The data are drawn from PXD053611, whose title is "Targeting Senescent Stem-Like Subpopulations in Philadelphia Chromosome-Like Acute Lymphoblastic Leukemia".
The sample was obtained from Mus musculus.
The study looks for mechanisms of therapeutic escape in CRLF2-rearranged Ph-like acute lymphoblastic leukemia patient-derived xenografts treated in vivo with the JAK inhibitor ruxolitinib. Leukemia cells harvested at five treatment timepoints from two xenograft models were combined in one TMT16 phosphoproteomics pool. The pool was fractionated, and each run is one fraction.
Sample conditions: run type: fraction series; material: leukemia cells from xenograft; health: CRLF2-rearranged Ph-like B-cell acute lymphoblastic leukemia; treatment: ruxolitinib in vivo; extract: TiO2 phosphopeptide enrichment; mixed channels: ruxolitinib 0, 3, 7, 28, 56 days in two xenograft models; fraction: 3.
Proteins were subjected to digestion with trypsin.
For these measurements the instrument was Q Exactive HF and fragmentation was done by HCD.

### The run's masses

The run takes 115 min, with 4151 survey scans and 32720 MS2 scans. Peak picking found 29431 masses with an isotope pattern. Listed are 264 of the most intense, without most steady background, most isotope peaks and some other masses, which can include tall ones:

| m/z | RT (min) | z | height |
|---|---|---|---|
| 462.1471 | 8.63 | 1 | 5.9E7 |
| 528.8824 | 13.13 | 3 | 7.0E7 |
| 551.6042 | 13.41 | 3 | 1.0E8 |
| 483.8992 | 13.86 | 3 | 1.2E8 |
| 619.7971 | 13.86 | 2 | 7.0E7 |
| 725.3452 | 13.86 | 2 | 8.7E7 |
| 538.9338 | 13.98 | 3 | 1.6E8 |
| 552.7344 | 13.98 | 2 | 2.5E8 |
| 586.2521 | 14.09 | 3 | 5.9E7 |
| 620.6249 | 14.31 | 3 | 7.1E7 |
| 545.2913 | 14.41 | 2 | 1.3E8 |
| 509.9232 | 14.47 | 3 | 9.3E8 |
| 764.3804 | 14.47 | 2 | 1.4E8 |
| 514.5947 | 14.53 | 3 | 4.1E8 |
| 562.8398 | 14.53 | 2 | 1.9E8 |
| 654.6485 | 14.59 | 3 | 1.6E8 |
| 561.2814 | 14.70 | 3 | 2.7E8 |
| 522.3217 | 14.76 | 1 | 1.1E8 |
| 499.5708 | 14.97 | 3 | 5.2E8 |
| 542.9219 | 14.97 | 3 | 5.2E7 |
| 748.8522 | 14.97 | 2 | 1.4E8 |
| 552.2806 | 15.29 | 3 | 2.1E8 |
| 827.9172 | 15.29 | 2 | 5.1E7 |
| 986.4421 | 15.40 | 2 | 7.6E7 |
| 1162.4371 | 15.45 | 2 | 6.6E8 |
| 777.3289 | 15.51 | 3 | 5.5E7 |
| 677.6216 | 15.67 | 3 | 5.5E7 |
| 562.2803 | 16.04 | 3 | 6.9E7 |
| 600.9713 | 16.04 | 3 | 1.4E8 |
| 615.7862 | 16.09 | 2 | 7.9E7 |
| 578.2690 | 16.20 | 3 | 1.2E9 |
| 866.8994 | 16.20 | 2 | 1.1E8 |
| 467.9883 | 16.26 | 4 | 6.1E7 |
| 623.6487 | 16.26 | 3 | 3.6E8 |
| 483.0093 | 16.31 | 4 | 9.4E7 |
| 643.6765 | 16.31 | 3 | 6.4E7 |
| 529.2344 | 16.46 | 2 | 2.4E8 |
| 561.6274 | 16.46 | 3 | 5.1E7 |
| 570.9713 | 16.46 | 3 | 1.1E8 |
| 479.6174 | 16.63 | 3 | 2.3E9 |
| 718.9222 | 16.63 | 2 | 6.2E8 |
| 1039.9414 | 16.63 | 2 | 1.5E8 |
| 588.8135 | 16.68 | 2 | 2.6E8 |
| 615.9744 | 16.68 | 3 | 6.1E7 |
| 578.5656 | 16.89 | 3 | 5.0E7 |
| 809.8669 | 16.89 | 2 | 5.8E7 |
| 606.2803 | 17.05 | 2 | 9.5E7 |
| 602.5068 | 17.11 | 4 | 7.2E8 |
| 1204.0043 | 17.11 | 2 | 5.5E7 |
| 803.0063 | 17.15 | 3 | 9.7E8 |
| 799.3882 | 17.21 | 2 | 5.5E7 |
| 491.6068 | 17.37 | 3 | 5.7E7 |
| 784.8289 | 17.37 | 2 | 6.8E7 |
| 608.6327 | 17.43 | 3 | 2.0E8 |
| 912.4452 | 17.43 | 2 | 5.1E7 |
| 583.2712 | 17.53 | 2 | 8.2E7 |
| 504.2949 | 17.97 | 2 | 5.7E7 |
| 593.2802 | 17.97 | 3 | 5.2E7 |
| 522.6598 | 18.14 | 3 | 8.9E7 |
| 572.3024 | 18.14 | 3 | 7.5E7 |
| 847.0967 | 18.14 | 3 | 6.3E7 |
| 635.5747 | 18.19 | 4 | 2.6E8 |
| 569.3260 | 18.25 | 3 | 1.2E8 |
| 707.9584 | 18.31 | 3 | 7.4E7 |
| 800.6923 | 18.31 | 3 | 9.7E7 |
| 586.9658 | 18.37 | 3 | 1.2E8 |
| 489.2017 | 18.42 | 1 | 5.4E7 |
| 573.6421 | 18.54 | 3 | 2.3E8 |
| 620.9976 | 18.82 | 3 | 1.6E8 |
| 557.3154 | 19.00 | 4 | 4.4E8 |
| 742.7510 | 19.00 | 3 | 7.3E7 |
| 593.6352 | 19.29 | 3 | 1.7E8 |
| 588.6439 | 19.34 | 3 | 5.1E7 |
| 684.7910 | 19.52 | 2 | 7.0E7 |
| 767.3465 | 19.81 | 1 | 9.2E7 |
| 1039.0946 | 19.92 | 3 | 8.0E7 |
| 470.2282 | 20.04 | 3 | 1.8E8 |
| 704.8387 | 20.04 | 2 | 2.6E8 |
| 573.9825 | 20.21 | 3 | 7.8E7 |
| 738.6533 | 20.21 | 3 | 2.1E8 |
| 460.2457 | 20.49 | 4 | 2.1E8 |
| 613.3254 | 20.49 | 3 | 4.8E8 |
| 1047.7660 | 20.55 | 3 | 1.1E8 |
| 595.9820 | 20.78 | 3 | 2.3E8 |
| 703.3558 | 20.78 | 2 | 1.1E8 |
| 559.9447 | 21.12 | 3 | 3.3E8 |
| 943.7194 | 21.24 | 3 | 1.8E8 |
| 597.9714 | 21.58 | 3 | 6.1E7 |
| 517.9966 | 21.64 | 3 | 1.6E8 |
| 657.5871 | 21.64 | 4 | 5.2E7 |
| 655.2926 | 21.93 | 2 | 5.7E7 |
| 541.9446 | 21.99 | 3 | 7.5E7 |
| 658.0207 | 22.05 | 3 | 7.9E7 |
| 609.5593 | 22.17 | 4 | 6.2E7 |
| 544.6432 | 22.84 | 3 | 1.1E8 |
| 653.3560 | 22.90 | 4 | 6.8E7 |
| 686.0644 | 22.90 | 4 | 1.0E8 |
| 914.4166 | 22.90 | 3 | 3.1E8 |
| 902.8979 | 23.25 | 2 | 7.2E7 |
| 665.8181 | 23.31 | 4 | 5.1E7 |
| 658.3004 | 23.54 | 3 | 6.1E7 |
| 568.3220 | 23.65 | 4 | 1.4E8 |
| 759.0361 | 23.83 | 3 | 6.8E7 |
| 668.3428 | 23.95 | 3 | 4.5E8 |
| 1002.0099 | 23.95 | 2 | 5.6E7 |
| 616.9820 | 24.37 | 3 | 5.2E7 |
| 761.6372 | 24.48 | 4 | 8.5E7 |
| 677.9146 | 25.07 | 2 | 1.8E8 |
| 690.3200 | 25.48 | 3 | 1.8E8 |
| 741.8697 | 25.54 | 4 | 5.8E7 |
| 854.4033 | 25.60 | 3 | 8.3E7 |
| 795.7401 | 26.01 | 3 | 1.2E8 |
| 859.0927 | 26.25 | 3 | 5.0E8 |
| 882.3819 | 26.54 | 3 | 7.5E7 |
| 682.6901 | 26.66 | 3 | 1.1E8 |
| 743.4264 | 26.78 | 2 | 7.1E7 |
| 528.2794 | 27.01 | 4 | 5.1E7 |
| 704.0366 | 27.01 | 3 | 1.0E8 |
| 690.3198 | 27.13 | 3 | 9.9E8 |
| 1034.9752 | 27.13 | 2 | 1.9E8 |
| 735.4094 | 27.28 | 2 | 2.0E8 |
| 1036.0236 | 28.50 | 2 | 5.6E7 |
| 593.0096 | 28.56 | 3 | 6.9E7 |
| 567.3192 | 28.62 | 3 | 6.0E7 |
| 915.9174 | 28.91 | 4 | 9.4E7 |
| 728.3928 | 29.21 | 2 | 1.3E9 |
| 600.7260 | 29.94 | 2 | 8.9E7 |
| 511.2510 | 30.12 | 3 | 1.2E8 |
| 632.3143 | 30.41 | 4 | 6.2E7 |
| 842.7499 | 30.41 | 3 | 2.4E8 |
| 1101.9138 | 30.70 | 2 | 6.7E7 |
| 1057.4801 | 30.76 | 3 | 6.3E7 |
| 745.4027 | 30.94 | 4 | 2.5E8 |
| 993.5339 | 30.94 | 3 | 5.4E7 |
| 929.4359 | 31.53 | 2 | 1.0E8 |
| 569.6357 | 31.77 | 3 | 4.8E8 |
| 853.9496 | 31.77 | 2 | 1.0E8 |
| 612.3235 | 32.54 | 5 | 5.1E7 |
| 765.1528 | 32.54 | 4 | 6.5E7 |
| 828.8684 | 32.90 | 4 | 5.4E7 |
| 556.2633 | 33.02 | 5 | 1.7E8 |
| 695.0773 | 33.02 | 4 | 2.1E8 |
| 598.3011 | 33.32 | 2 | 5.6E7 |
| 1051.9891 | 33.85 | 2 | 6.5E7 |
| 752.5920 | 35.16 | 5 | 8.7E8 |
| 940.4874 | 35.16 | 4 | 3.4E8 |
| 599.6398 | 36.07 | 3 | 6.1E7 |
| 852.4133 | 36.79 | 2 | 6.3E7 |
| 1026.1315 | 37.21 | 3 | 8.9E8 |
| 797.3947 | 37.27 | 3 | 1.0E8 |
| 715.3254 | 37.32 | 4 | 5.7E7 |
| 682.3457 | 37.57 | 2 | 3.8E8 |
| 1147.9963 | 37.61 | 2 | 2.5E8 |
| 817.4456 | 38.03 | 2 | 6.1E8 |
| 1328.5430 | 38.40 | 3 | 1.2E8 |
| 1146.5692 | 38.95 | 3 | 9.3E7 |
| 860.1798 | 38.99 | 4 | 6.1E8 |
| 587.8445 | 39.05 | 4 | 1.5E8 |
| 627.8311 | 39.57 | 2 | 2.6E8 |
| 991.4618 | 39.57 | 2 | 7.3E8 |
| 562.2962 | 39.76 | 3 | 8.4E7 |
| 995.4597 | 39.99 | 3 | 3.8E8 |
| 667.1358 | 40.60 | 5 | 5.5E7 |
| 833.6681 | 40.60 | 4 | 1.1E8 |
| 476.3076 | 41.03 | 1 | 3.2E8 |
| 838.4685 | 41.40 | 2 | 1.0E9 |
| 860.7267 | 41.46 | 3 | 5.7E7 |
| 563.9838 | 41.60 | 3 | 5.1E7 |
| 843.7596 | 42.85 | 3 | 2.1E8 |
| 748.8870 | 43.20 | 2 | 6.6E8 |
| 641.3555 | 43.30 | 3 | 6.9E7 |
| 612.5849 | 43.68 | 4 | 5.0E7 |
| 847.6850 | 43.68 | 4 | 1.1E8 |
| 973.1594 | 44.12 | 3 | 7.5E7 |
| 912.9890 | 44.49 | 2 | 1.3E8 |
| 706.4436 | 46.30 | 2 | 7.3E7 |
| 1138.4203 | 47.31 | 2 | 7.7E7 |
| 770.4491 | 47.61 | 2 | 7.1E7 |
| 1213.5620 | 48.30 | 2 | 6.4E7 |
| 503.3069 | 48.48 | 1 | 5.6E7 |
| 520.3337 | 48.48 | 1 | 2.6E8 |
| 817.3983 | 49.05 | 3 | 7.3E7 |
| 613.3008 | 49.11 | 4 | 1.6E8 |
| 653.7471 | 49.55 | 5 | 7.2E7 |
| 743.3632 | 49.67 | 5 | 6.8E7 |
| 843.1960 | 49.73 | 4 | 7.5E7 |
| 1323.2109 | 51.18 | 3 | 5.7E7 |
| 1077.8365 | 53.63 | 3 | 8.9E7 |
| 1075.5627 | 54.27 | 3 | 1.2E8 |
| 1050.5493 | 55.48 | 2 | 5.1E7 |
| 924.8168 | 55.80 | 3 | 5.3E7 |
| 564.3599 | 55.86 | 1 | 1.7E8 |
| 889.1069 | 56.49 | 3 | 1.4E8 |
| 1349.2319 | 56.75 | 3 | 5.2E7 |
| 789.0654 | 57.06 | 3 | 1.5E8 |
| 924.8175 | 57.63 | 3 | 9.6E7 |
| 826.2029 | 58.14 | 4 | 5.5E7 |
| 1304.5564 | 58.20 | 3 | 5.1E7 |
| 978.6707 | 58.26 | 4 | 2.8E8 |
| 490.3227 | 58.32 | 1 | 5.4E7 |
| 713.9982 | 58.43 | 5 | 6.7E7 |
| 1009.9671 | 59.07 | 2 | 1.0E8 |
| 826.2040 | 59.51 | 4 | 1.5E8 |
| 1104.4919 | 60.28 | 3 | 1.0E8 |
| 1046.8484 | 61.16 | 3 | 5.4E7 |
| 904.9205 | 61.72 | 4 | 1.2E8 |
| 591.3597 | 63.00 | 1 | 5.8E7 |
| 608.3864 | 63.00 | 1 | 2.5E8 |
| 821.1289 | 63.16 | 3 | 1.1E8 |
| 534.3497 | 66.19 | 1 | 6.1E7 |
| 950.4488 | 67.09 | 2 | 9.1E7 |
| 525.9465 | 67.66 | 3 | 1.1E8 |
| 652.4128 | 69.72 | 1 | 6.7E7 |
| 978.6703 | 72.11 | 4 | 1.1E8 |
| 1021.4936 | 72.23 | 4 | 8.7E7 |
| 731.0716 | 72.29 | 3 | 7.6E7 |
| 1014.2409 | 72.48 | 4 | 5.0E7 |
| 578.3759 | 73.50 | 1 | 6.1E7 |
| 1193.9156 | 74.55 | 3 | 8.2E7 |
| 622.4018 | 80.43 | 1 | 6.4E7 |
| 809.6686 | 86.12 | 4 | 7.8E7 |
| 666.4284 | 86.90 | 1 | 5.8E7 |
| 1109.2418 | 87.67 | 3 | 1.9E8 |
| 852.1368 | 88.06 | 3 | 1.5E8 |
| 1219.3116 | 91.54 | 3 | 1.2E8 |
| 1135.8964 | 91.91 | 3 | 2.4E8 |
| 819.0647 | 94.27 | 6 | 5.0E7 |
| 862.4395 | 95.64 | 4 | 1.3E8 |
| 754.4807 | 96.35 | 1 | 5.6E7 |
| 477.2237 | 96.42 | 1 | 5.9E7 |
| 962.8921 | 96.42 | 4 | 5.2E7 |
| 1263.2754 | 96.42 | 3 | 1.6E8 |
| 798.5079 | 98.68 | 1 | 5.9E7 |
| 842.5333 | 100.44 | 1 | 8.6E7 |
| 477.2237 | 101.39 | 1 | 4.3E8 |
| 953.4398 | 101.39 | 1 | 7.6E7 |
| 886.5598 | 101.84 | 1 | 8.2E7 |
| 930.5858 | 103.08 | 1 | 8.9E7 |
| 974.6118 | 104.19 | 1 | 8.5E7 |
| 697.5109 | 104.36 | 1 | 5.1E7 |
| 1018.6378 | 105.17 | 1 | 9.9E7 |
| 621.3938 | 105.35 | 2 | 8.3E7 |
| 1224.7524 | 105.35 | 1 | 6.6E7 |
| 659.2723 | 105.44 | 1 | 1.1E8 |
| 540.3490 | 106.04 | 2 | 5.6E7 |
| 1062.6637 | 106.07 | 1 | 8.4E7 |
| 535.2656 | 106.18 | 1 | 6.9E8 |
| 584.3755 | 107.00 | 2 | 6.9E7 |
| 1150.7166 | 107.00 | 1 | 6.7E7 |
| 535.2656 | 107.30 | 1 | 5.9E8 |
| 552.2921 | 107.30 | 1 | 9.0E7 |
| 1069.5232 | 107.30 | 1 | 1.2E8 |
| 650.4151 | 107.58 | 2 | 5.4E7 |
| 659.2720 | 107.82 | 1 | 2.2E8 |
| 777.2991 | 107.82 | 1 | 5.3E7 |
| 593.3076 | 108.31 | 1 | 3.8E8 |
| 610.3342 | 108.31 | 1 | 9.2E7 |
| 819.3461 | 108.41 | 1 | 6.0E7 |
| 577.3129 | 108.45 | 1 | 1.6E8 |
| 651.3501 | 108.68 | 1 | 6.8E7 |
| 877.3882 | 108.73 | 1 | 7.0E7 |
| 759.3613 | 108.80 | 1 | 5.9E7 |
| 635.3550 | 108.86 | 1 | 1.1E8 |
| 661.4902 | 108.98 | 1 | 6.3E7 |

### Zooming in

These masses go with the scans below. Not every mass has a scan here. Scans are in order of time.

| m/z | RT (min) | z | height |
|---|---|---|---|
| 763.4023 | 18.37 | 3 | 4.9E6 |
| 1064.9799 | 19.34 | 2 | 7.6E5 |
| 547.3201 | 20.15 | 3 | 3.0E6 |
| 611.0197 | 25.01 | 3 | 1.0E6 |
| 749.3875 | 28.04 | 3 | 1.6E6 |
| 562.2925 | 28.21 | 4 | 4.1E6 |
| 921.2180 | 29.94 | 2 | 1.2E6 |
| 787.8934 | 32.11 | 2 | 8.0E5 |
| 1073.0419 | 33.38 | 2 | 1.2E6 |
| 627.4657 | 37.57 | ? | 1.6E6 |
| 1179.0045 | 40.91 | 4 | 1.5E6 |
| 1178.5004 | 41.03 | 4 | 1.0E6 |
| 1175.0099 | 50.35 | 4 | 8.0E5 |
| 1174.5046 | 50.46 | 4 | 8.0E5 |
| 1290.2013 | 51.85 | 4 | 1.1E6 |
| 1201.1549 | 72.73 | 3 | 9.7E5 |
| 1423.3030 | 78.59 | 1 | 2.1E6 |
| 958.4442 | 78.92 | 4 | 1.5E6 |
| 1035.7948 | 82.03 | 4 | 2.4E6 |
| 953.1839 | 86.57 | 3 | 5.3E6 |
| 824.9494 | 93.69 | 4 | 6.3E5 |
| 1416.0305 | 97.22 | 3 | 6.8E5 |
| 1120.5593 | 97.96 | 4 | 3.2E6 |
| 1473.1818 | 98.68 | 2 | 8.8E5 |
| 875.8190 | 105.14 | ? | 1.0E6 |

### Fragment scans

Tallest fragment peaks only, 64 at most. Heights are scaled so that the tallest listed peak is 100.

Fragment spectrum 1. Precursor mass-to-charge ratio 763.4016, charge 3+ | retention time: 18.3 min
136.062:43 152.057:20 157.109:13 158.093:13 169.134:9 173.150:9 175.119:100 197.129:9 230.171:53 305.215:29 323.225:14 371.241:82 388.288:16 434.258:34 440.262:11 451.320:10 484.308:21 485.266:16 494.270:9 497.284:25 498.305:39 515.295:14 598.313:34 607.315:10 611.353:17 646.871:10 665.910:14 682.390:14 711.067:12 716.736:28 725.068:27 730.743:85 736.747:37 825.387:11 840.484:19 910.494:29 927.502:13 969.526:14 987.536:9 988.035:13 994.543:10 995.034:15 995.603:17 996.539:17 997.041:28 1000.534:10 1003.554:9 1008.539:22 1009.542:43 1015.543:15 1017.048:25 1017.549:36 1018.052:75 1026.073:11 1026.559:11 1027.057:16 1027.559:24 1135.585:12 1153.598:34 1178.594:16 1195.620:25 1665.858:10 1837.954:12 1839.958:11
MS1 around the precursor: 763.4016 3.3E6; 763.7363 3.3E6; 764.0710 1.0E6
Explained peaks:
175.119	y1
371.241	y3
434.258	b1
995.603	b3
498.305	b3++
611.353	b5++
646.871	b6++
682.390	b7++
157.109	y1-H2O
158.093	y1-NH3
440.262	y4-H3PO4
497.284	y5-H3PO4
969.526	y10-H3PO4
485.266	y10-H3PO4++
1195.620	y12-H3PO4
598.313	y12-H3PO4++
910.494	b12-H3PO4++
730.743	precursor-H3PO4+++
305.215	cleaved tag
Assignment: (+304.21)-EK(+304.21)EPEAASSRGS(+79.97)PVR [probable] / (+304.21)-EK(+304.21)EPEAASS(+79.97)RGSPVR [outside chance]
Positional isomers that this scan does not fully resolve.

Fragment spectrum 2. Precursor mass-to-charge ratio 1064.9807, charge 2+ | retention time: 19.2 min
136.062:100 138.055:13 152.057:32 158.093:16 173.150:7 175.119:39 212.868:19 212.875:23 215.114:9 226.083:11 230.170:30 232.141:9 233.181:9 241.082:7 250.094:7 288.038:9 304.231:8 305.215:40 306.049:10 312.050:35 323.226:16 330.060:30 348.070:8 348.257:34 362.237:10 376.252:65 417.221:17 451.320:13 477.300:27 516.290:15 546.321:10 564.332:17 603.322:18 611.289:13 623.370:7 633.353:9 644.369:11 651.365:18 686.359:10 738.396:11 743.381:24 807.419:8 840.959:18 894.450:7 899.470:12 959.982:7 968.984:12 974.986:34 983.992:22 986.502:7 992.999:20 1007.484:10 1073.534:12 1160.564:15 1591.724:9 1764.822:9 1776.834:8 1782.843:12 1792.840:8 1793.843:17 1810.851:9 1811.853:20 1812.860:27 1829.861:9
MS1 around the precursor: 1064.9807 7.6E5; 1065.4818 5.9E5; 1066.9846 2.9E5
Explained peaks:
175.119	y1
232.141	y2
417.221	y4
516.290	y5
603.322	y6
376.252	b1
477.300	b2
564.332	b3
651.365	b4
738.396	b5
158.093	y1-NH3
215.114	y2-NH3
686.359	y7-CH4SO
743.381	y8-CH4SO
899.470	y10-CH4SO
986.502	y11-CH4SO
1073.534	y12-CH4SO
1160.564	y13-CH4SO
546.321	b3-H2O
633.353	b4-H2O
807.419	b6-H3PO4
894.450	b7-H3PO4
348.257	a1
623.370	a4
305.215	cleaved tag
Assignment: (+304.21)-ATSSSS(+79.97)SSSGVGM(+15.99)SVGQGR [outside chance] / (+304.21)-ATSSSSS(+79.97)SSGVGM(+15.99)SVGQGR [outside chance] / (+304.21)-ATSSSSSS(+79.97)SGVGM(+15.99)SVGQGR [outside chance] / (+304.21)-ATSSSSSSS(+79.97)GVGM(+15.99)SVGQGR [outside chance]
Positional isomers that this scan does not fully resolve.

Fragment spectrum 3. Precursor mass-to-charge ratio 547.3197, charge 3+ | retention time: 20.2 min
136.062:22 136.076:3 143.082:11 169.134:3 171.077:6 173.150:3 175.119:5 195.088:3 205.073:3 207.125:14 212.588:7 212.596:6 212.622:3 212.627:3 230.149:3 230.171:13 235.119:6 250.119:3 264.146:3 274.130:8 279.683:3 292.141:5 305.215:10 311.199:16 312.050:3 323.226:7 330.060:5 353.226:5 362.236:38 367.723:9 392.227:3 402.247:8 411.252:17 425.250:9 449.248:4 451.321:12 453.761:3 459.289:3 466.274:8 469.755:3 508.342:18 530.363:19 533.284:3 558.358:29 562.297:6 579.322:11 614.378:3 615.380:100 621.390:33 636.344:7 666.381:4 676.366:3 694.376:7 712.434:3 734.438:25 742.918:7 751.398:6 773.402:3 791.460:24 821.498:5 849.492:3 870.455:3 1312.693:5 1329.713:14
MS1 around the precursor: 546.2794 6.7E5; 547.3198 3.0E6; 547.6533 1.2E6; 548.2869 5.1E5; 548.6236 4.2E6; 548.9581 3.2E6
Explained peaks:
451.321	y1
508.342	y2
621.390	y3
311.199	y3++
734.438	y4
367.723	y4++
791.460	y5
362.236	b1
459.289	b2
558.358	b3
615.380	b4
712.434	b5
849.492	b6
425.250	b6++
453.761	b7++
533.284	y8-NH3++
530.363	a3
821.498	a6
143.082	int. GP(+15.99)-CO
171.077	int. GP(+15.99)
195.088	int. HG
207.125	int. PH-CO
235.119	int. PH
292.141	int. GPH
305.215	cleaved tag
Assignment: (+304.21)-GPVGPHGP(+15.99)P(+15.99)GK(+304.21) [probable]

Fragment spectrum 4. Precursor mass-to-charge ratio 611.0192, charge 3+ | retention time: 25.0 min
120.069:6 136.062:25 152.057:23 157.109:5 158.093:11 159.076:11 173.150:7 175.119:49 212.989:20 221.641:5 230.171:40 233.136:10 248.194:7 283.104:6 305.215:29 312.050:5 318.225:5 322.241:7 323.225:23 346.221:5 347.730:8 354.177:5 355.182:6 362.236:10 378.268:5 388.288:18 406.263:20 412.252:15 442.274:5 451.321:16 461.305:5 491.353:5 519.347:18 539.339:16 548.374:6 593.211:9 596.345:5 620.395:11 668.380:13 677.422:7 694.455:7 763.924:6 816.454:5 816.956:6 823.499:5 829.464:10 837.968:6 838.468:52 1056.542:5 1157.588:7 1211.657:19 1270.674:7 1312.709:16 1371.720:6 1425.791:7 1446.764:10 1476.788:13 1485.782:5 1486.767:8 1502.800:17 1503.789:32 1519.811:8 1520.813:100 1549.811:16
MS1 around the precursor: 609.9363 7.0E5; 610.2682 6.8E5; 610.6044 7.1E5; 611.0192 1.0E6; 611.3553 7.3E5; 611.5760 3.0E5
Explained peaks:
175.119	y1
694.455	y3
347.730	y3++
823.499	y4
412.252	y4++
1211.657	y8
1312.709	y9
1425.791	y10
406.263	b1
519.347	b2
620.395	b3
677.422	b4
157.109	y1-H2O
158.093	y1-NH3
378.268	a1
491.353	a2
305.215	cleaved tag
Assignment: (+304.21)-TLTGTTEESK(+304.21)R [secure]

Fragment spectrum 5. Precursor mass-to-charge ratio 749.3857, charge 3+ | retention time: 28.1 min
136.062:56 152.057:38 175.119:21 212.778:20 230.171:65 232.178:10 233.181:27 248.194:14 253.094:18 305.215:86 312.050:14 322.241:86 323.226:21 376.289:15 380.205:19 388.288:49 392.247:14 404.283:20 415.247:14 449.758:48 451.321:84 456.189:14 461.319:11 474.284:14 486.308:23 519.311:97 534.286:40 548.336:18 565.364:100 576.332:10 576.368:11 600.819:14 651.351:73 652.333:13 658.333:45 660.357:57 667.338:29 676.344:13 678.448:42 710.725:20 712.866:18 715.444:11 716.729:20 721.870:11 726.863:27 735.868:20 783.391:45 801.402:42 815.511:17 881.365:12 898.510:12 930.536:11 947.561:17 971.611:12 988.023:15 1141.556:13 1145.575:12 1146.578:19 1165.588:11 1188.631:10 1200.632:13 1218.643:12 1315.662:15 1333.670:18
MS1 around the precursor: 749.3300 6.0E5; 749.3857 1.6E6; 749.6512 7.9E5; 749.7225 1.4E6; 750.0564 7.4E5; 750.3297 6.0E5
Explained peaks:
451.321	y1
565.364	y2
678.448	y3
815.511	y4
930.536	y5
461.319	b1
947.561	b6
474.284	b6++
548.336	y2-NH3
715.444	b4-NH3
1218.643	b9-H3PO4
1333.670	b10-H3PO4
667.338	b10-H3PO4++
735.868	b11-H3PO4++
716.729	precursor-H3PO4+++
305.215	cleaved tag
Assignment: (+304.21)-RSLASQSS(+79.97)DDHLNK(+304.21) [uncertain] / (+304.21)-RSLASQS(+79.97)SDDHLNK(+304.21) [uncertain]
Positional isomers that this scan does not fully resolve.

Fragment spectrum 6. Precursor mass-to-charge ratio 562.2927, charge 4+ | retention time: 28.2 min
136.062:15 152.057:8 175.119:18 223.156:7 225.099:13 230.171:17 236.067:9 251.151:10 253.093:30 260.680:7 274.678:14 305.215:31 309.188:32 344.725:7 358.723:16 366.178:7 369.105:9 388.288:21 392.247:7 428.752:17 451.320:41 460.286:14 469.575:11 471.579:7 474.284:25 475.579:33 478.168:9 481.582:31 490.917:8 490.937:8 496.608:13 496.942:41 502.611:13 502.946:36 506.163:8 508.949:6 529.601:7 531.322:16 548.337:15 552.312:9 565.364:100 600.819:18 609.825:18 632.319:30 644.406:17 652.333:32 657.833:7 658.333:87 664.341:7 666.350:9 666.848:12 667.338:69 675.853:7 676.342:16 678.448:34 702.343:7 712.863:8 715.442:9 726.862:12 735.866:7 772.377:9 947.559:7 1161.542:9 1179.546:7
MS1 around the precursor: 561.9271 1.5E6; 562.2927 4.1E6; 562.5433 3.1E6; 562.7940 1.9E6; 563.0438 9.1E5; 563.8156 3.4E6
Explained peaks:
451.320	y1
565.364	y2
678.448	y3
274.678	b2++
947.559	b6
474.284	b6++
531.322	b2-NH3
644.406	b3-NH3
715.442	b4-NH3
552.312	b8-H3PO4++
609.825	b9-H3PO4++
667.338	b10-H3PO4++
735.866	b11-H3PO4++
366.178	int. DHL
305.215	cleaved tag
Assignment: (+304.21)-RSLASQSS(+79.97)DDHLNK(+304.21) [favoured] / (+304.21)-RSLASQS(+79.97)SDDHLNK(+304.21) [outside chance]
Positional isomers that this scan does not fully resolve.

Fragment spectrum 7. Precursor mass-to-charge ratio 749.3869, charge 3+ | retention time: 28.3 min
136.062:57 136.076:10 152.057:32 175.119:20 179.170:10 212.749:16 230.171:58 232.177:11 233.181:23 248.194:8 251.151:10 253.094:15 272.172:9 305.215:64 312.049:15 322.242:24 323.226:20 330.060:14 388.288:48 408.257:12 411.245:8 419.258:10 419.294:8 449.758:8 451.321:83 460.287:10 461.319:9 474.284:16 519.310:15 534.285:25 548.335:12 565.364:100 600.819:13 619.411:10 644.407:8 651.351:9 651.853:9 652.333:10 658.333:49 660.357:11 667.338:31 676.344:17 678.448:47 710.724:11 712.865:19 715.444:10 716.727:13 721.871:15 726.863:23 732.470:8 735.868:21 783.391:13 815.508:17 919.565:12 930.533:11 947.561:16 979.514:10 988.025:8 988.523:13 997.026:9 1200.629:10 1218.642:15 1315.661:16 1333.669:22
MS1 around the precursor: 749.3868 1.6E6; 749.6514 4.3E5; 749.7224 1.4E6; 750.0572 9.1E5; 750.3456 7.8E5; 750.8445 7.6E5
Explained peaks:
451.321	y1
565.364	y2
678.448	y3
815.508	y4
408.257	y4++
930.533	y5
461.319	b1
732.470	b4
947.561	b6
474.284	b6++
548.335	y2-NH3
644.407	b3-NH3
715.444	b4-NH3
1218.642	b9-H3PO4
1333.669	b10-H3PO4
667.338	b10-H3PO4++
735.868	b11-H3PO4++
919.565	a6
716.727	precursor-H3PO4+++
305.215	cleaved tag
Assignment: (+304.21)-RSLASQSS(+79.97)DDHLNK(+304.21) [uncertain] / (+304.21)-RSLASQS(+79.97)SDDHLNK(+304.21) [uncertain]
Positional isomers that this scan does not fully resolve.

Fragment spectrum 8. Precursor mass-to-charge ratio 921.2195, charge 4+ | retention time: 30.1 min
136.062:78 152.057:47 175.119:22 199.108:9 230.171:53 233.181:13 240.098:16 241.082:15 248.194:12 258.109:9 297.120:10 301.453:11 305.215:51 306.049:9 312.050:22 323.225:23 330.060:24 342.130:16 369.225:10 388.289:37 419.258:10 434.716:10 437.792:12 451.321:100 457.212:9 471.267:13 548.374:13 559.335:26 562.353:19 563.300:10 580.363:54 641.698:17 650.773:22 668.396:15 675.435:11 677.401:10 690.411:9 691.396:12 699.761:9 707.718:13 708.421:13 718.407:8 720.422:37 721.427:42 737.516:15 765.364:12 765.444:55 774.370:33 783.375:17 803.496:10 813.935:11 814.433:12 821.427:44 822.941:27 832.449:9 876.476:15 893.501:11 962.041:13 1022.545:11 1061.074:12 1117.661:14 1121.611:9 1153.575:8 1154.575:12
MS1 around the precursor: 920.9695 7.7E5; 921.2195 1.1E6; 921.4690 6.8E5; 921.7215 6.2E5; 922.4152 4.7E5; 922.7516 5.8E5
Explained peaks:
451.321	y1
580.363	y2
708.421	y3
765.444	y4
893.501	y5
1022.545	y6
1121.611	y7
737.516	b1
437.792	b2++
1117.661	b4
559.335	b4++
962.041	b8++
641.698	b8+++
562.353	y2-H2O
690.411	y3-H2O
691.396	y3-NH3
876.476	y5-NH3
1061.074	b10-H3PO4++
342.130	int. PED
305.215	cleaved tag
Assignment: (+304.21)-K(+304.21)HQDEK(+304.21)EDS(+79.97)EPEDVEQGQEK(+304.21) isolated at M+1 [secure]

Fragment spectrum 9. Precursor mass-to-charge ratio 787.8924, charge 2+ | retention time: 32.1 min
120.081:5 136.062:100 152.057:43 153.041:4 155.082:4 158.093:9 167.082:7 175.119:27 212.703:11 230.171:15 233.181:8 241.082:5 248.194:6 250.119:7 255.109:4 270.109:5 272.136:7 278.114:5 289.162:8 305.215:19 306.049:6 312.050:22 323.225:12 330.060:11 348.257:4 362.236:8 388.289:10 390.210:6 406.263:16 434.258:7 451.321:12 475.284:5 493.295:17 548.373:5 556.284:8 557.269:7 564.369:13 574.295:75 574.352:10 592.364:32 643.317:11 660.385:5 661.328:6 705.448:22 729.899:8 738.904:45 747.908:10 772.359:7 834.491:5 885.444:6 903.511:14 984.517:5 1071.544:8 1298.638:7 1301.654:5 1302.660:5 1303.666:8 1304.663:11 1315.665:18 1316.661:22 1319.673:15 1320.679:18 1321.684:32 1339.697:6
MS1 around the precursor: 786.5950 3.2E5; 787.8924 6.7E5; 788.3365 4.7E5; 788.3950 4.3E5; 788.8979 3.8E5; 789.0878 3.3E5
Explained peaks:
175.119	y1
289.162	y2
390.210	y3
574.295	y5
406.263	b1
493.295	b2
592.364	b3
705.448	b4
834.491	b5
158.093	y1-NH3
272.136	y2-NH3
556.284	y5-H2O
557.269	y5-NH3
643.317	y6-H3PO4
772.359	y7-H3PO4
885.444	y8-H3PO4
984.517	y9-H3PO4
1071.544	y10-H3PO4
475.284	b2-H2O
574.352	b3-H2O
903.511	b6-H3PO4
564.369	a3
738.904	precursor-H3PO4++
305.215	cleaved tag
Assignment: (+304.21)-TSVIES(+79.97)PSTNR [secure]

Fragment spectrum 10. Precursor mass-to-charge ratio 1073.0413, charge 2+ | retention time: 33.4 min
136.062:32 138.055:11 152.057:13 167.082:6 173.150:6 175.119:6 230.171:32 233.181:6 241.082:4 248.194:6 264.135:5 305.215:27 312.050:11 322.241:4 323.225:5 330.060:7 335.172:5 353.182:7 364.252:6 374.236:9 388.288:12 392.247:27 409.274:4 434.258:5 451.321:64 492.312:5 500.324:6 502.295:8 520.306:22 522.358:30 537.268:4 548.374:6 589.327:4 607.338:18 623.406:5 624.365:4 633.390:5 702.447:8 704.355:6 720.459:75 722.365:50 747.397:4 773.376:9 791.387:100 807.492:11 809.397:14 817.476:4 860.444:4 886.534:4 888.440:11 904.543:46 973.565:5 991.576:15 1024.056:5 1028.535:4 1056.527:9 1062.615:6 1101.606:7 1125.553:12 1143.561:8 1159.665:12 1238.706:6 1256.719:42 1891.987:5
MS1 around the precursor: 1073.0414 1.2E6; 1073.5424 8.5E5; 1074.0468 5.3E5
Explained peaks:
451.321	y1
522.358	y2
623.406	y3
720.459	y4
807.492	y5
904.543	y6
991.576	y7
1062.615	y8
1159.665	y9
1256.719	y10
392.247	b1
520.306	b2
607.338	b3
722.365	b4
702.447	y4-H2O
886.534	y6-H2O
973.565	y7-H2O
1238.706	y10-H2O
502.295	b2-H2O
589.327	b3-H2O
704.355	b4-H2O
791.387	b5-H3PO4
888.440	b6-H3PO4
1056.527	b8-H3PO4
1143.561	b9-H3PO4
364.252	a1
492.312	a2
1024.056	precursor-H3PO4++
353.182	int. PPAS
537.268	int. PPASPS
305.215	cleaved tag
Assignment: (+304.21)-SQSDS(+79.97)PPASPSPTAK(+304.21) [secure]

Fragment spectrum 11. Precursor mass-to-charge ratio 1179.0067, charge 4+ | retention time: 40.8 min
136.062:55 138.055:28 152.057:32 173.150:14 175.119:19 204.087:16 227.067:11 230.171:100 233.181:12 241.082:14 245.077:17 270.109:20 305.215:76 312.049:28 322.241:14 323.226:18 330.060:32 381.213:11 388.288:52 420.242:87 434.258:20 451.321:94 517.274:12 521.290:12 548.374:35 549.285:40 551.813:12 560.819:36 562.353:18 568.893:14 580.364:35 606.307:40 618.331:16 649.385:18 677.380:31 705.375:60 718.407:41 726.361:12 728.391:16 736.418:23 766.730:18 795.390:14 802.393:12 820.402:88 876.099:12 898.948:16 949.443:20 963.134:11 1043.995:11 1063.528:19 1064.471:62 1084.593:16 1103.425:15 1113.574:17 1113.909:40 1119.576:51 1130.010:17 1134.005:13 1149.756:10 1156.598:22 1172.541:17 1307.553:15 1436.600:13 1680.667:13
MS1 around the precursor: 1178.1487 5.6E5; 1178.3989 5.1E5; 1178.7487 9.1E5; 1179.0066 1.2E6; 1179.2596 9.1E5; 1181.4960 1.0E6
Explained peaks:
451.321	y1
580.364	y2
420.242	b1
549.285	b2
606.307	b3
705.375	b4
820.402	b5
949.443	b6
1064.471	b7
1307.553	b9
1436.600	b10
1680.667	b12
562.353	y2-H2O
649.385	y3-H3PO4
736.418	y4-H3PO4
560.819	y7-H3PO4++
618.331	y8-H3PO4++
802.393	b5-H2O
521.290	a2
677.380	a4
305.215	cleaved tag
Assignment: (+304.21)-DEGVDEDNEEEDEDM(+15.99)EDK(+304.21)EENEEDREVSS(+79.97)EK(+304.21) isolated at M+2 [probable] / (+304.21)-DEGVDEDNEEEDEDM(+15.99)EDK(+304.21)EENEEDREVS(+79.97)SEK(+304.21) isolated at M+2 [outside chance]
Positional isomers that this scan does not fully resolve.

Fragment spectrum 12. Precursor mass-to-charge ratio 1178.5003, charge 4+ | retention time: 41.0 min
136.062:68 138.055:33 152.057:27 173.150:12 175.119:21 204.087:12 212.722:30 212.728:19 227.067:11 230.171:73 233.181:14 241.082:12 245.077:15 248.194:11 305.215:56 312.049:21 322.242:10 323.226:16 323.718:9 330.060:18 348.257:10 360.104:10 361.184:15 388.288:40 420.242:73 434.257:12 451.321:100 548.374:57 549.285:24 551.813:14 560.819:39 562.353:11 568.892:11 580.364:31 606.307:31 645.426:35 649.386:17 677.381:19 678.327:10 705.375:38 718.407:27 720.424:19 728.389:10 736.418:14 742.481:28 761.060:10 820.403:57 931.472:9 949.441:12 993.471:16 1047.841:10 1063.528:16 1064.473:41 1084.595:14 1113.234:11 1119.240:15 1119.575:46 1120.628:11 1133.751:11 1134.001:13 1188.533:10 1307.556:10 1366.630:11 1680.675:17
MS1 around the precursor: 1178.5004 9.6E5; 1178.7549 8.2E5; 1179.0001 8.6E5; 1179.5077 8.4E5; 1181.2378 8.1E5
Explained peaks:
451.321	y1
580.364	y2
420.242	b1
549.285	b2
606.307	b3
705.375	b4
820.403	b5
949.441	b6
1064.473	b7
1307.556	b9
1680.675	b12
562.353	y2-H2O
649.386	y3-H3PO4
736.418	y4-H3PO4
1120.628	y7-H3PO4
560.819	y7-H3PO4++
677.381	a4
360.104	int. DED
305.215	cleaved tag
Assignment: (+304.21)-DEGVDEDNEEEDEDM(+15.99)EDK(+304.21)EENEEDREVSS(+79.97)EK(+304.21) [probable] / (+304.21)-DEGVDEDNEEEDEDM(+15.99)EDK(+304.21)EENEEDREVS(+79.97)SEK(+304.21) [outside chance]
Positional isomers that this scan does not fully resolve.

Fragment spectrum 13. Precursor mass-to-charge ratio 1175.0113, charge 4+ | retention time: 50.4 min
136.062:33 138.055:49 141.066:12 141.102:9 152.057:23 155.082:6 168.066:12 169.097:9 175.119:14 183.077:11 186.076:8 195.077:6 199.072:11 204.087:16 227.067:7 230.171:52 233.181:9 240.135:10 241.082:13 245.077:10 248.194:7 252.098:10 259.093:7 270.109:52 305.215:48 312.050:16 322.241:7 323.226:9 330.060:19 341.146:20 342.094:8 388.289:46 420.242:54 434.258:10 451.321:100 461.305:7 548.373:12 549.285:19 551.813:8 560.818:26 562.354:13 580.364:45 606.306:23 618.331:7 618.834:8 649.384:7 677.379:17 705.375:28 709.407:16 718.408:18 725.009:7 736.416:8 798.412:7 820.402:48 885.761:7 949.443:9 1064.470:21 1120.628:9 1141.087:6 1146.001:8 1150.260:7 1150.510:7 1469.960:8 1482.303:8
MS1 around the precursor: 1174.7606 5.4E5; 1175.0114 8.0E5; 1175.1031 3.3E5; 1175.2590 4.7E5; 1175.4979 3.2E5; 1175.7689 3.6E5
Explained peaks:
451.321	y1
580.364	y2
420.242	b1
549.285	b2
606.306	b3
705.375	b4
820.402	b5
949.443	b6
1064.470	b7
562.354	y2-H2O
649.384	y3-H3PO4
736.416	y4-H3PO4
1120.628	y7-H3PO4
560.818	y7-H3PO4++
618.331	y8-H3PO4++
677.379	a4
305.215	cleaved tag
618.834	y8-H3PO4++ M+1
Assignment: (+304.21)-DEGVDEDNEEEDEDMEDK(+304.21)EENEEDREVSS(+79.97)EK(+304.21) isolated at M+2 [favoured] / (+304.21)-DEGVDEDNEEEDEDMEDK(+304.21)EENEEDREVS(+79.97)SEK(+304.21) isolated at M+2 [outside chance]
Positional isomers that this scan does not fully resolve.

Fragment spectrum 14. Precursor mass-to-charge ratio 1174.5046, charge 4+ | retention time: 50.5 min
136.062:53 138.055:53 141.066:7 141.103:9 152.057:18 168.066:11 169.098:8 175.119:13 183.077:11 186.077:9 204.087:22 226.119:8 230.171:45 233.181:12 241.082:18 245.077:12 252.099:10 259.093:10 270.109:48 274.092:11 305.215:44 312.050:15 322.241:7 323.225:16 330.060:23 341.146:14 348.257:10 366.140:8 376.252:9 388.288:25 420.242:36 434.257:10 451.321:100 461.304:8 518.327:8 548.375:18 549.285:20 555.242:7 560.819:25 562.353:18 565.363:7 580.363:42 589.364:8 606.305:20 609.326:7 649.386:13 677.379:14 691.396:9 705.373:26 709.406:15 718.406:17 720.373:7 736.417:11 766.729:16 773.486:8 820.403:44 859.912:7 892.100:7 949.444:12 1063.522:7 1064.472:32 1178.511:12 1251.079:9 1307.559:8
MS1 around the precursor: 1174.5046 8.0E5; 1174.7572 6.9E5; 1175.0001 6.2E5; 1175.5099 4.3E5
Compared with scan 12, this peptide measures about 15.98 Da lighter. The peaks in common include that scan's b3, b4, b5, b6, b7, b9, y1 and y2.
Explained peaks:
451.321	y1
580.363	y2
420.242	b1
549.285	b2
606.305	b3
705.373	b4
820.403	b5
949.444	b6
1064.472	b7
1178.511	b8
1307.559	b9
562.353	y2-H2O
649.386	y3-H3PO4
736.417	y4-H3PO4
560.819	y7-H3PO4++
677.379	a4
691.396	int. K(+304.21)EE
305.215	cleaved tag
Assignment: (+304.21)-DEGVDEDNEEEDEDMEDK(+304.21)EENEEDREVSS(+79.97)EK(+304.21) [probable]

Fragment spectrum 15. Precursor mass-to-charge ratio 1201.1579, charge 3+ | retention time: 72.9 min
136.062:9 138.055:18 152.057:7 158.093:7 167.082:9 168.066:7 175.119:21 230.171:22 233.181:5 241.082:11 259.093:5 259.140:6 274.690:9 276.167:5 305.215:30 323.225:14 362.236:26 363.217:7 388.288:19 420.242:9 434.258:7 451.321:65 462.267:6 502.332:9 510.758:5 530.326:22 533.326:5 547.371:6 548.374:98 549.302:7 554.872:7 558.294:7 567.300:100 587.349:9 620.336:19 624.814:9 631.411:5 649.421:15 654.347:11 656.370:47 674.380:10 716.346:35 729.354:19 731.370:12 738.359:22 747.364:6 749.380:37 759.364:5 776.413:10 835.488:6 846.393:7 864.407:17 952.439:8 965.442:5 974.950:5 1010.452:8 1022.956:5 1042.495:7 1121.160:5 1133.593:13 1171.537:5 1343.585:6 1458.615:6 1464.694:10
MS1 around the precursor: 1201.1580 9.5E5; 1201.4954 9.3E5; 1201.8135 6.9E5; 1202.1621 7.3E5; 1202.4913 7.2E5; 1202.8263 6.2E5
Explained peaks:
175.119	y1
276.167	y2
462.267	y4
549.302	y5
620.336	y6
749.380	y7
864.407	y8
510.758	y9++
1133.593	y10
567.300	y10++
624.814	y11++
362.236	b1
530.326	b3
587.349	b4
158.093	y1-NH3
259.140	y2-NH3
731.370	y7-H2O
846.393	y8-H2O
558.294	y10-H2O++
738.359	y14-H3PO4++
656.370	b5-H3PO4
1042.495	b8-H3PO4
1171.537	b9-H3PO4
1343.585	b11-H3PO4
1458.615	b12-H3PO4
502.332	a3
241.082	int. EE-H2O
259.093	int. EE
305.215	cleaved tag
Assignment: (+304.21)-GPAGS(+79.97)PC(+57.02)EEGDDVEEDGTS(+79.97)DLRDEASSVTR [uncertain] / (+304.21)-GPAGS(+79.97)PC(+57.02)EEGDDVEEDGT(+79.97)SDLRDEASSVTR [uncertain]
Positional isomers that this scan does not fully resolve.

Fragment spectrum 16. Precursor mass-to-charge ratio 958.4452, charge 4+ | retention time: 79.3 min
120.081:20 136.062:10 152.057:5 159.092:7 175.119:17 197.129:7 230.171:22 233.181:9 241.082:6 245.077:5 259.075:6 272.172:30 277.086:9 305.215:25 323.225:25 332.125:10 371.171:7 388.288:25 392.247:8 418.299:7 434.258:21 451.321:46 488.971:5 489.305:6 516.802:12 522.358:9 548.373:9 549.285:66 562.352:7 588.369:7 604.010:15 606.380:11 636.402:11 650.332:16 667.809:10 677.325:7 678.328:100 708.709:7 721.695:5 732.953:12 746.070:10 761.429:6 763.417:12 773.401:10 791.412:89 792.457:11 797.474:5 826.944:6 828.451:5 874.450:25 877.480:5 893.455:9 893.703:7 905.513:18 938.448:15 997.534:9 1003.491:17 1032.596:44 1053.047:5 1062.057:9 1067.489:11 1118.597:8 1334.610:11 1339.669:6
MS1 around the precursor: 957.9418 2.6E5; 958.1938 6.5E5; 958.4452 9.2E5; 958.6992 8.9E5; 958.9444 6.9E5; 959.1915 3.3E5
Explained peaks:
175.119	y1
272.172	y2
1032.596	y6
516.802	y6++
732.953	y7++
488.971	y7+++
797.474	y8++
905.513	y10++
604.010	y10+++
434.258	b1
549.285	b2
678.328	b3
791.412	b4
938.448	b5
1067.489	b6
997.534	y12-H3PO4++
1062.057	y13-H3PO4++
1118.597	y14-H3PO4++
773.401	b4-H2O
874.450	b5-CH4SO
1003.491	b6-CH4SO
650.332	a3
763.417	a4
245.077	int. DE
259.075	int. M(+15.99)E-H2O
277.086	int. M(+15.99)E
562.352	int. EK(+304.21)
761.429	int. K(+304.21)PC(+57.02)A
120.081	immonium F
305.215	cleaved tag
489.305	y7+++ M+1
Assignment: (+304.21)-EDELM(+15.99)EFS(+79.97)DLES(+79.97)DSEEK(+304.21)PC(+57.02)AK(+304.21)PR isolated at M+1 [probable]

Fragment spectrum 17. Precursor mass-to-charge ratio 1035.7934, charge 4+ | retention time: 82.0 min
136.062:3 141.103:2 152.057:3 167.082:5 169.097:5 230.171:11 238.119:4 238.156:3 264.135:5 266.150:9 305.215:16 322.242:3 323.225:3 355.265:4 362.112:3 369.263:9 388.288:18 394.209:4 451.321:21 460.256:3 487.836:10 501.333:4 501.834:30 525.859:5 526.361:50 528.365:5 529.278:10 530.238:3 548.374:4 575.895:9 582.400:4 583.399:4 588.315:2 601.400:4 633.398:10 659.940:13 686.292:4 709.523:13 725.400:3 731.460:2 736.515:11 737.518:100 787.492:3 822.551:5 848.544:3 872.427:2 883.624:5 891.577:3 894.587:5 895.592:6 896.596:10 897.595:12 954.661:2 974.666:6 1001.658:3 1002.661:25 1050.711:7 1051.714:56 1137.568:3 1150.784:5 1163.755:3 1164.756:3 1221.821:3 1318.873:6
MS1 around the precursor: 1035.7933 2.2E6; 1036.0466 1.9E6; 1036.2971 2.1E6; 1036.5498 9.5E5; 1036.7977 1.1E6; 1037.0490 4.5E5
Explained peaks:
451.321	y1
883.624	y2
954.661	y3
1051.714	y4
526.361	y4++
1150.784	y5
575.895	y5++
1221.821	y6
1318.873	y7
659.940	y7++
737.518	b1
369.263	b1++
1002.661	b4
501.834	b4++
787.492	y9-H3PO4++
633.398	b7-H3PO4++
731.460	b9-H3PO4++
709.523	a1
974.666	a4
141.103	int. PA-CO
169.097	int. PA
266.150	int. PPA
362.112	int. PPS(+79.97)
460.256	int. PPAPP
601.400	int. PAK(+304.21)
686.292	int. PPS(+79.97)PVQ
305.215	cleaved tag
Assignment: (+304.21)-K(+304.21)PPAPPS(+79.97)PVQSQS(+79.97)PSTNWS(+79.97)PAVPAK(+304.21)K(+304.21) [uncertain] / (+304.21)-K(+304.21)PPAPPS(+79.97)PVQSQSPS(+79.97)TNWS(+79.97)PAVPAK(+304.21)K(+304.21) [outside chance] / (+304.21)-K(+304.21)PPAPPS(+79.97)PVQS(+79.97)QSPSTNWS(+79.97)PAVPAK(+304.21)K(+304.21) [outside chance] / (+304.21)-K(+304.21)PPAPPS(+79.97)PVQSQSPST(+79.97)NWS(+79.97)PAVPAK(+304.21)K(+304.21) [outside chance]
Positional isomers that this scan does not fully resolve.

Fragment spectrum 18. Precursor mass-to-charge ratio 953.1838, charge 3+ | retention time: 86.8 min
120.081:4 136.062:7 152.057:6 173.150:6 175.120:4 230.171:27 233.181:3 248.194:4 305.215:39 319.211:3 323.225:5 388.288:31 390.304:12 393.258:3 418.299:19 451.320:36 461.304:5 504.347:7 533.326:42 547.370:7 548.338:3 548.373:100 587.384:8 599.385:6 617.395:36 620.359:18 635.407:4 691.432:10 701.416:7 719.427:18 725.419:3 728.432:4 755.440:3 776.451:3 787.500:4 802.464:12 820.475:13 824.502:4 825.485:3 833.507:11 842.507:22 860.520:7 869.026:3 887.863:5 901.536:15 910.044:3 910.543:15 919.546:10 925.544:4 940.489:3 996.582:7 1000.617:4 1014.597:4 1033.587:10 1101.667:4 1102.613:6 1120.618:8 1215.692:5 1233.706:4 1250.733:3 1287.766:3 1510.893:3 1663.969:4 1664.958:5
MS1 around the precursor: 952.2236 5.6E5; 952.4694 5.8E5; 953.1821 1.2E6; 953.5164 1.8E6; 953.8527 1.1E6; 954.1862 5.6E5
Explained peaks:
451.320	y1
548.373	y2
940.489	y5
418.299	b1
533.326	b2
620.359	b3
719.427	b4
820.475	b5
919.546	b6
1033.587	b7
1120.618	b8
1233.706	b9
833.507	b10++
869.026	b11++
617.395	y3-H3PO4
842.507	y5-H3PO4
701.416	b4-H2O
802.464	b5-H2O
901.536	b6-H2O
1102.613	b8-H2O
1215.692	b9-H2O
824.502	b10-H2O++
860.520	b11-NH3++
910.543	b12-H3PO4++
390.304	a1
691.432	a4
504.347	int. K(+304.21)A
305.215	cleaved tag
Assignment: (+304.21)-LDSVTVNSLK(+304.21)AT(+79.97)PQS(+79.97)PK(+304.21) [secure]

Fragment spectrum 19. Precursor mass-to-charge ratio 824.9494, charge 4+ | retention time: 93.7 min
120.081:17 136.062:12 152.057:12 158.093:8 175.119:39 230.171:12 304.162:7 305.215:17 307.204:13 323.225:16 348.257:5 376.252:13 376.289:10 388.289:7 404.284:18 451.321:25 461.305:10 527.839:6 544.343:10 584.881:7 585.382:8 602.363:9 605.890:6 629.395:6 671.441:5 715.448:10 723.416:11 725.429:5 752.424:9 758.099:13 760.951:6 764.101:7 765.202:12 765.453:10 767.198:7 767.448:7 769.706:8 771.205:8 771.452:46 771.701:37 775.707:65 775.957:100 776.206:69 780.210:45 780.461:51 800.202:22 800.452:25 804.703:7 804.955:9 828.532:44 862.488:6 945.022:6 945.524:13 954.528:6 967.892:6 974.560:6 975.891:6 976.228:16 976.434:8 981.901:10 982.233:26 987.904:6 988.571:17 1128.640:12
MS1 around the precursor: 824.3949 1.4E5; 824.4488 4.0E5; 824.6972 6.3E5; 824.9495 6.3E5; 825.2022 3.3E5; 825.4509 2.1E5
Explained peaks:
175.119	y1
602.363	y6
715.448	y7
828.532	y8
1128.640	y11
404.284	b1
461.305	b2
671.441	b4
527.839	b8++
605.890	b9++
158.093	y1-NH3
376.289	a1
305.215	cleaved tag
Assignment: (+304.21)-VGPLVAGRRPS(+79.97)ALS(+79.97)QGRGQDLLGTVGIR isolated at M+2 [probable]

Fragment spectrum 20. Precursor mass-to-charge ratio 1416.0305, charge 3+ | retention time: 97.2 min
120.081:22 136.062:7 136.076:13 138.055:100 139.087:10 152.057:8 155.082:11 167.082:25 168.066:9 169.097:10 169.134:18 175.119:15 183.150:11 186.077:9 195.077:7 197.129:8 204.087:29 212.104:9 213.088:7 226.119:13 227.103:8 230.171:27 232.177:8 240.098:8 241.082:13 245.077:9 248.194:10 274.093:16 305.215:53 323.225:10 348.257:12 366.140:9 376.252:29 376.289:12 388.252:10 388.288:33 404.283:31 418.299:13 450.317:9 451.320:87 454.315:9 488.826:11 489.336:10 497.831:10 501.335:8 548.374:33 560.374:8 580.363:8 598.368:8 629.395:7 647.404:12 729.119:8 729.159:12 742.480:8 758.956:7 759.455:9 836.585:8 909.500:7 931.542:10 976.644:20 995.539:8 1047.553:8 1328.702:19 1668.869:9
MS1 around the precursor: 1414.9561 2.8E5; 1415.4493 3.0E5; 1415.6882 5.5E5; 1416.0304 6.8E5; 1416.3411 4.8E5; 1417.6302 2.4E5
Explained peaks:
175.119	y1
1047.553	y10
1328.702	y13
1668.869	y17
376.252	b1
489.336	b2
560.374	b3
647.404	b4
629.395	b4-H2O
742.480	b5-H2O
348.257	a1
120.081	immonium F
136.076	immonium Y
305.215	cleaved tag
Assignment: (+304.21)-ALASIY(+79.97)SPDHTNNSFSSNPSTPVGSPPSLSAGTAVWSR isolated at M+2 [outside chance] / (+304.21)-ALASIYS(+79.97)PDHTNNSFSSNPSTPVGSPPSLSAGTAVWSR isolated at M+2 [outside chance]
Positional isomers that this scan does not fully resolve.

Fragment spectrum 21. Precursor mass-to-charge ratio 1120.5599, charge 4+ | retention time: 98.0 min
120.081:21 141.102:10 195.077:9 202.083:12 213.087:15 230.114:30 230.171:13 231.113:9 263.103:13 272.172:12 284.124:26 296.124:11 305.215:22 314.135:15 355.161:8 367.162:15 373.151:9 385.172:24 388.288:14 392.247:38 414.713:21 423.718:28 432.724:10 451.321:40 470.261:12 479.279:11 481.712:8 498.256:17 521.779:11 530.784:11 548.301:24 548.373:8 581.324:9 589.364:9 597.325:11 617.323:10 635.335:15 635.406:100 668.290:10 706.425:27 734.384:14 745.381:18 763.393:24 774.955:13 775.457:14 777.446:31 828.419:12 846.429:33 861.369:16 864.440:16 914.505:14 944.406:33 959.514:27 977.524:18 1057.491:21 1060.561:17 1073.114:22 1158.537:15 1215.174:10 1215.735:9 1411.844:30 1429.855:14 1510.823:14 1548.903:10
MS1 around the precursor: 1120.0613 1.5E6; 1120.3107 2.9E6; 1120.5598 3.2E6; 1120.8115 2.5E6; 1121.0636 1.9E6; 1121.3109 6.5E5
Explained peaks:
451.321	y1
635.406	y3
392.247	b1
479.279	b2
861.369	b5
1411.844	y10-H3PO4
706.425	y10-H3PO4++
1548.903	y11-H3PO4
774.955	y11-H3PO4++
1073.114	y17-H3PO4++
548.301	b3-H3PO4
635.335	b4-H3PO4
763.393	b5-H3PO4
864.440	b6-H3PO4
944.406	b6-H2O
977.524	b7-H3PO4
1057.491	b7-H2O
1158.537	b8-H2O
202.083	int. SN
213.087	int. DP
230.114	int. QT
263.103	int. FD
284.124	int. PAD
296.124	int. PDT-H2O
314.135	int. PDT
355.161	int. APAD
385.172	int. PDTA
498.256	int. PDTAI
597.325	int. PDTAIV
120.081	immonium F
305.215	cleaved tag
775.457	y11-H3PO4++ M+1
Assignment: (+304.21)-SSS(+79.97)SQTLTQFDSNIAPADPDTAIVHPVPIRMT(+79.97)PSK(+304.21) isolated at M+2 [favoured] / (+304.21)-SSSS(+79.97)QTLTQFDSNIAPADPDTAIVHPVPIRMT(+79.97)PSK(+304.21) isolated at M+2 [outside chance]
Positional isomers that this scan does not fully resolve.

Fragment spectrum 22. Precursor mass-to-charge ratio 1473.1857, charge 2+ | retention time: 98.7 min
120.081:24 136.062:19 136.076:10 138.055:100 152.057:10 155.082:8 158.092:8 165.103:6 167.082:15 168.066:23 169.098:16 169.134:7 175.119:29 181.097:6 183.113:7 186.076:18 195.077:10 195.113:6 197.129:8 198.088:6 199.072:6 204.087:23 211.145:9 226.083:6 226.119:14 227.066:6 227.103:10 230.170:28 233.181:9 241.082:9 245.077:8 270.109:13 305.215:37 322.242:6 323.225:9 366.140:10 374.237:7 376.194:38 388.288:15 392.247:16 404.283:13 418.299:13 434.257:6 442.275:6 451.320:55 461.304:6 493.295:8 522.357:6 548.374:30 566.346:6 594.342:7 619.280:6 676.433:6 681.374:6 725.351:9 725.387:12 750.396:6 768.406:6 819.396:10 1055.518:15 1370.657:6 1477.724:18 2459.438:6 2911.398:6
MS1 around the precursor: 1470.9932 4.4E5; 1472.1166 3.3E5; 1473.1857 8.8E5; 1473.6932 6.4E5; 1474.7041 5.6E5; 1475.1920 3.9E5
Explained peaks:
175.119	y1
376.194	y4
619.280	y6
819.396	y8
392.247	b1
493.295	b2
594.342	b3
681.374	b4
768.406	b5
1055.518	b8
1370.657	b11
158.092	y1-NH3
1477.724	y14-H3PO4
750.396	b5-H2O
566.346	a3
120.081	immonium F
305.215	cleaved tag
Assignment: (+304.21)-STTSSATDSLDLS(+79.97)SEFLSLQDSGGR [uncertain] / (+304.21)-STTSSATDSLDLSS(+79.97)EFLSLQDSGGR [uncertain]
Positional isomers that this scan does not fully resolve.

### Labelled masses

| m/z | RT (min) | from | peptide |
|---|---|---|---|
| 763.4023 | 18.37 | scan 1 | (+304.21)-EK(+304.21)EPEAASSRGS(+79.97)PVR (site uncertain) |
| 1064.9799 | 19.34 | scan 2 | (+304.21)-ATSSSS(+79.97)SSSGVGM(+15.99)SVGQGR (site uncertain) |
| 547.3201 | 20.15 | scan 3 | (+304.21)-GPVGPHGP(+15.99)P(+15.99)GK(+304.21) |
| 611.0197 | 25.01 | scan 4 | (+304.21)-TLTGTTEESK(+304.21)R |
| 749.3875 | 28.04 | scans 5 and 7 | (+304.21)-RSLASQSS(+79.97)DDHLNK(+304.21) (site uncertain) |
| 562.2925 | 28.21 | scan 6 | (+304.21)-RSLASQSS(+79.97)DDHLNK(+304.21) (site uncertain) |
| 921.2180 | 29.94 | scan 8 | (+304.21)-K(+304.21)HQDEK(+304.21)EDS(+79.97)EPEDVEQGQEK(+304.21) isolated at M+1 |
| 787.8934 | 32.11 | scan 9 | (+304.21)-TSVIES(+79.97)PSTNR |
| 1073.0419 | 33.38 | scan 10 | (+304.21)-SQSDS(+79.97)PPASPSPTAK(+304.21) |
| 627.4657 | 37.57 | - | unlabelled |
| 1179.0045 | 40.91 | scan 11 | (+304.21)-DEGVDEDNEEEDEDM(+15.99)EDK(+304.21)EENEEDREVSS(+79.97)EK(+304.21) isolated at M+2 (site uncertain) |
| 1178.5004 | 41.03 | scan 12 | (+304.21)-DEGVDEDNEEEDEDM(+15.99)EDK(+304.21)EENEEDREVSS(+79.97)EK(+304.21) (site uncertain) |
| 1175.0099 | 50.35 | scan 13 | (+304.21)-DEGVDEDNEEEDEDMEDK(+304.21)EENEEDREVSS(+79.97)EK(+304.21) isolated at M+2 (site uncertain) |
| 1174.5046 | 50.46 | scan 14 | (+304.21)-DEGVDEDNEEEDEDMEDK(+304.21)EENEEDREVSS(+79.97)EK(+304.21) |
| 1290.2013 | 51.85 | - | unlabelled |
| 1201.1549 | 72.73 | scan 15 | (+304.21)-GPAGS(+79.97)PC(+57.02)EEGDDVEEDGTS(+79.97)DLRDEASSVTR (site uncertain) |
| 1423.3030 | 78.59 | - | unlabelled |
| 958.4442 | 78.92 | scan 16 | (+304.21)-EDELM(+15.99)EFS(+79.97)DLES(+79.97)DSEEK(+304.21)PC(+57.02)AK(+304.21)PR isolated at M+1 |
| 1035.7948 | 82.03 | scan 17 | (+304.21)-K(+304.21)PPAPPS(+79.97)PVQSQS(+79.97)PSTNWS(+79.97)PAVPAK(+304.21)K(+304.21) (only a guess) |
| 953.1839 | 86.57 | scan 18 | (+304.21)-LDSVTVNSLK(+304.21)AT(+79.97)PQS(+79.97)PK(+304.21) |
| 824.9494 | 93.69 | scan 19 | (+304.21)-VGPLVAGRRPS(+79.97)ALS(+79.97)QGRGQDLLGTVGIR isolated at M+2 |
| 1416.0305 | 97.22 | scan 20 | (+304.21)-ALASIY(+79.97)SPDHTNNSFSSNPSTPVGSPPSLSAGTAVWSR isolated at M+2 (only a guess) |
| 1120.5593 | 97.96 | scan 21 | (+304.21)-SSS(+79.97)SQTLTQFDSNIAPADPDTAIVHPVPIRMT(+79.97)PSK(+304.21) isolated at M+2 (site uncertain) |
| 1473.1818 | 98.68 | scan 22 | (+304.21)-STTSSATDSLDLS(+79.97)SEFLSLQDSGGR (site uncertain) |
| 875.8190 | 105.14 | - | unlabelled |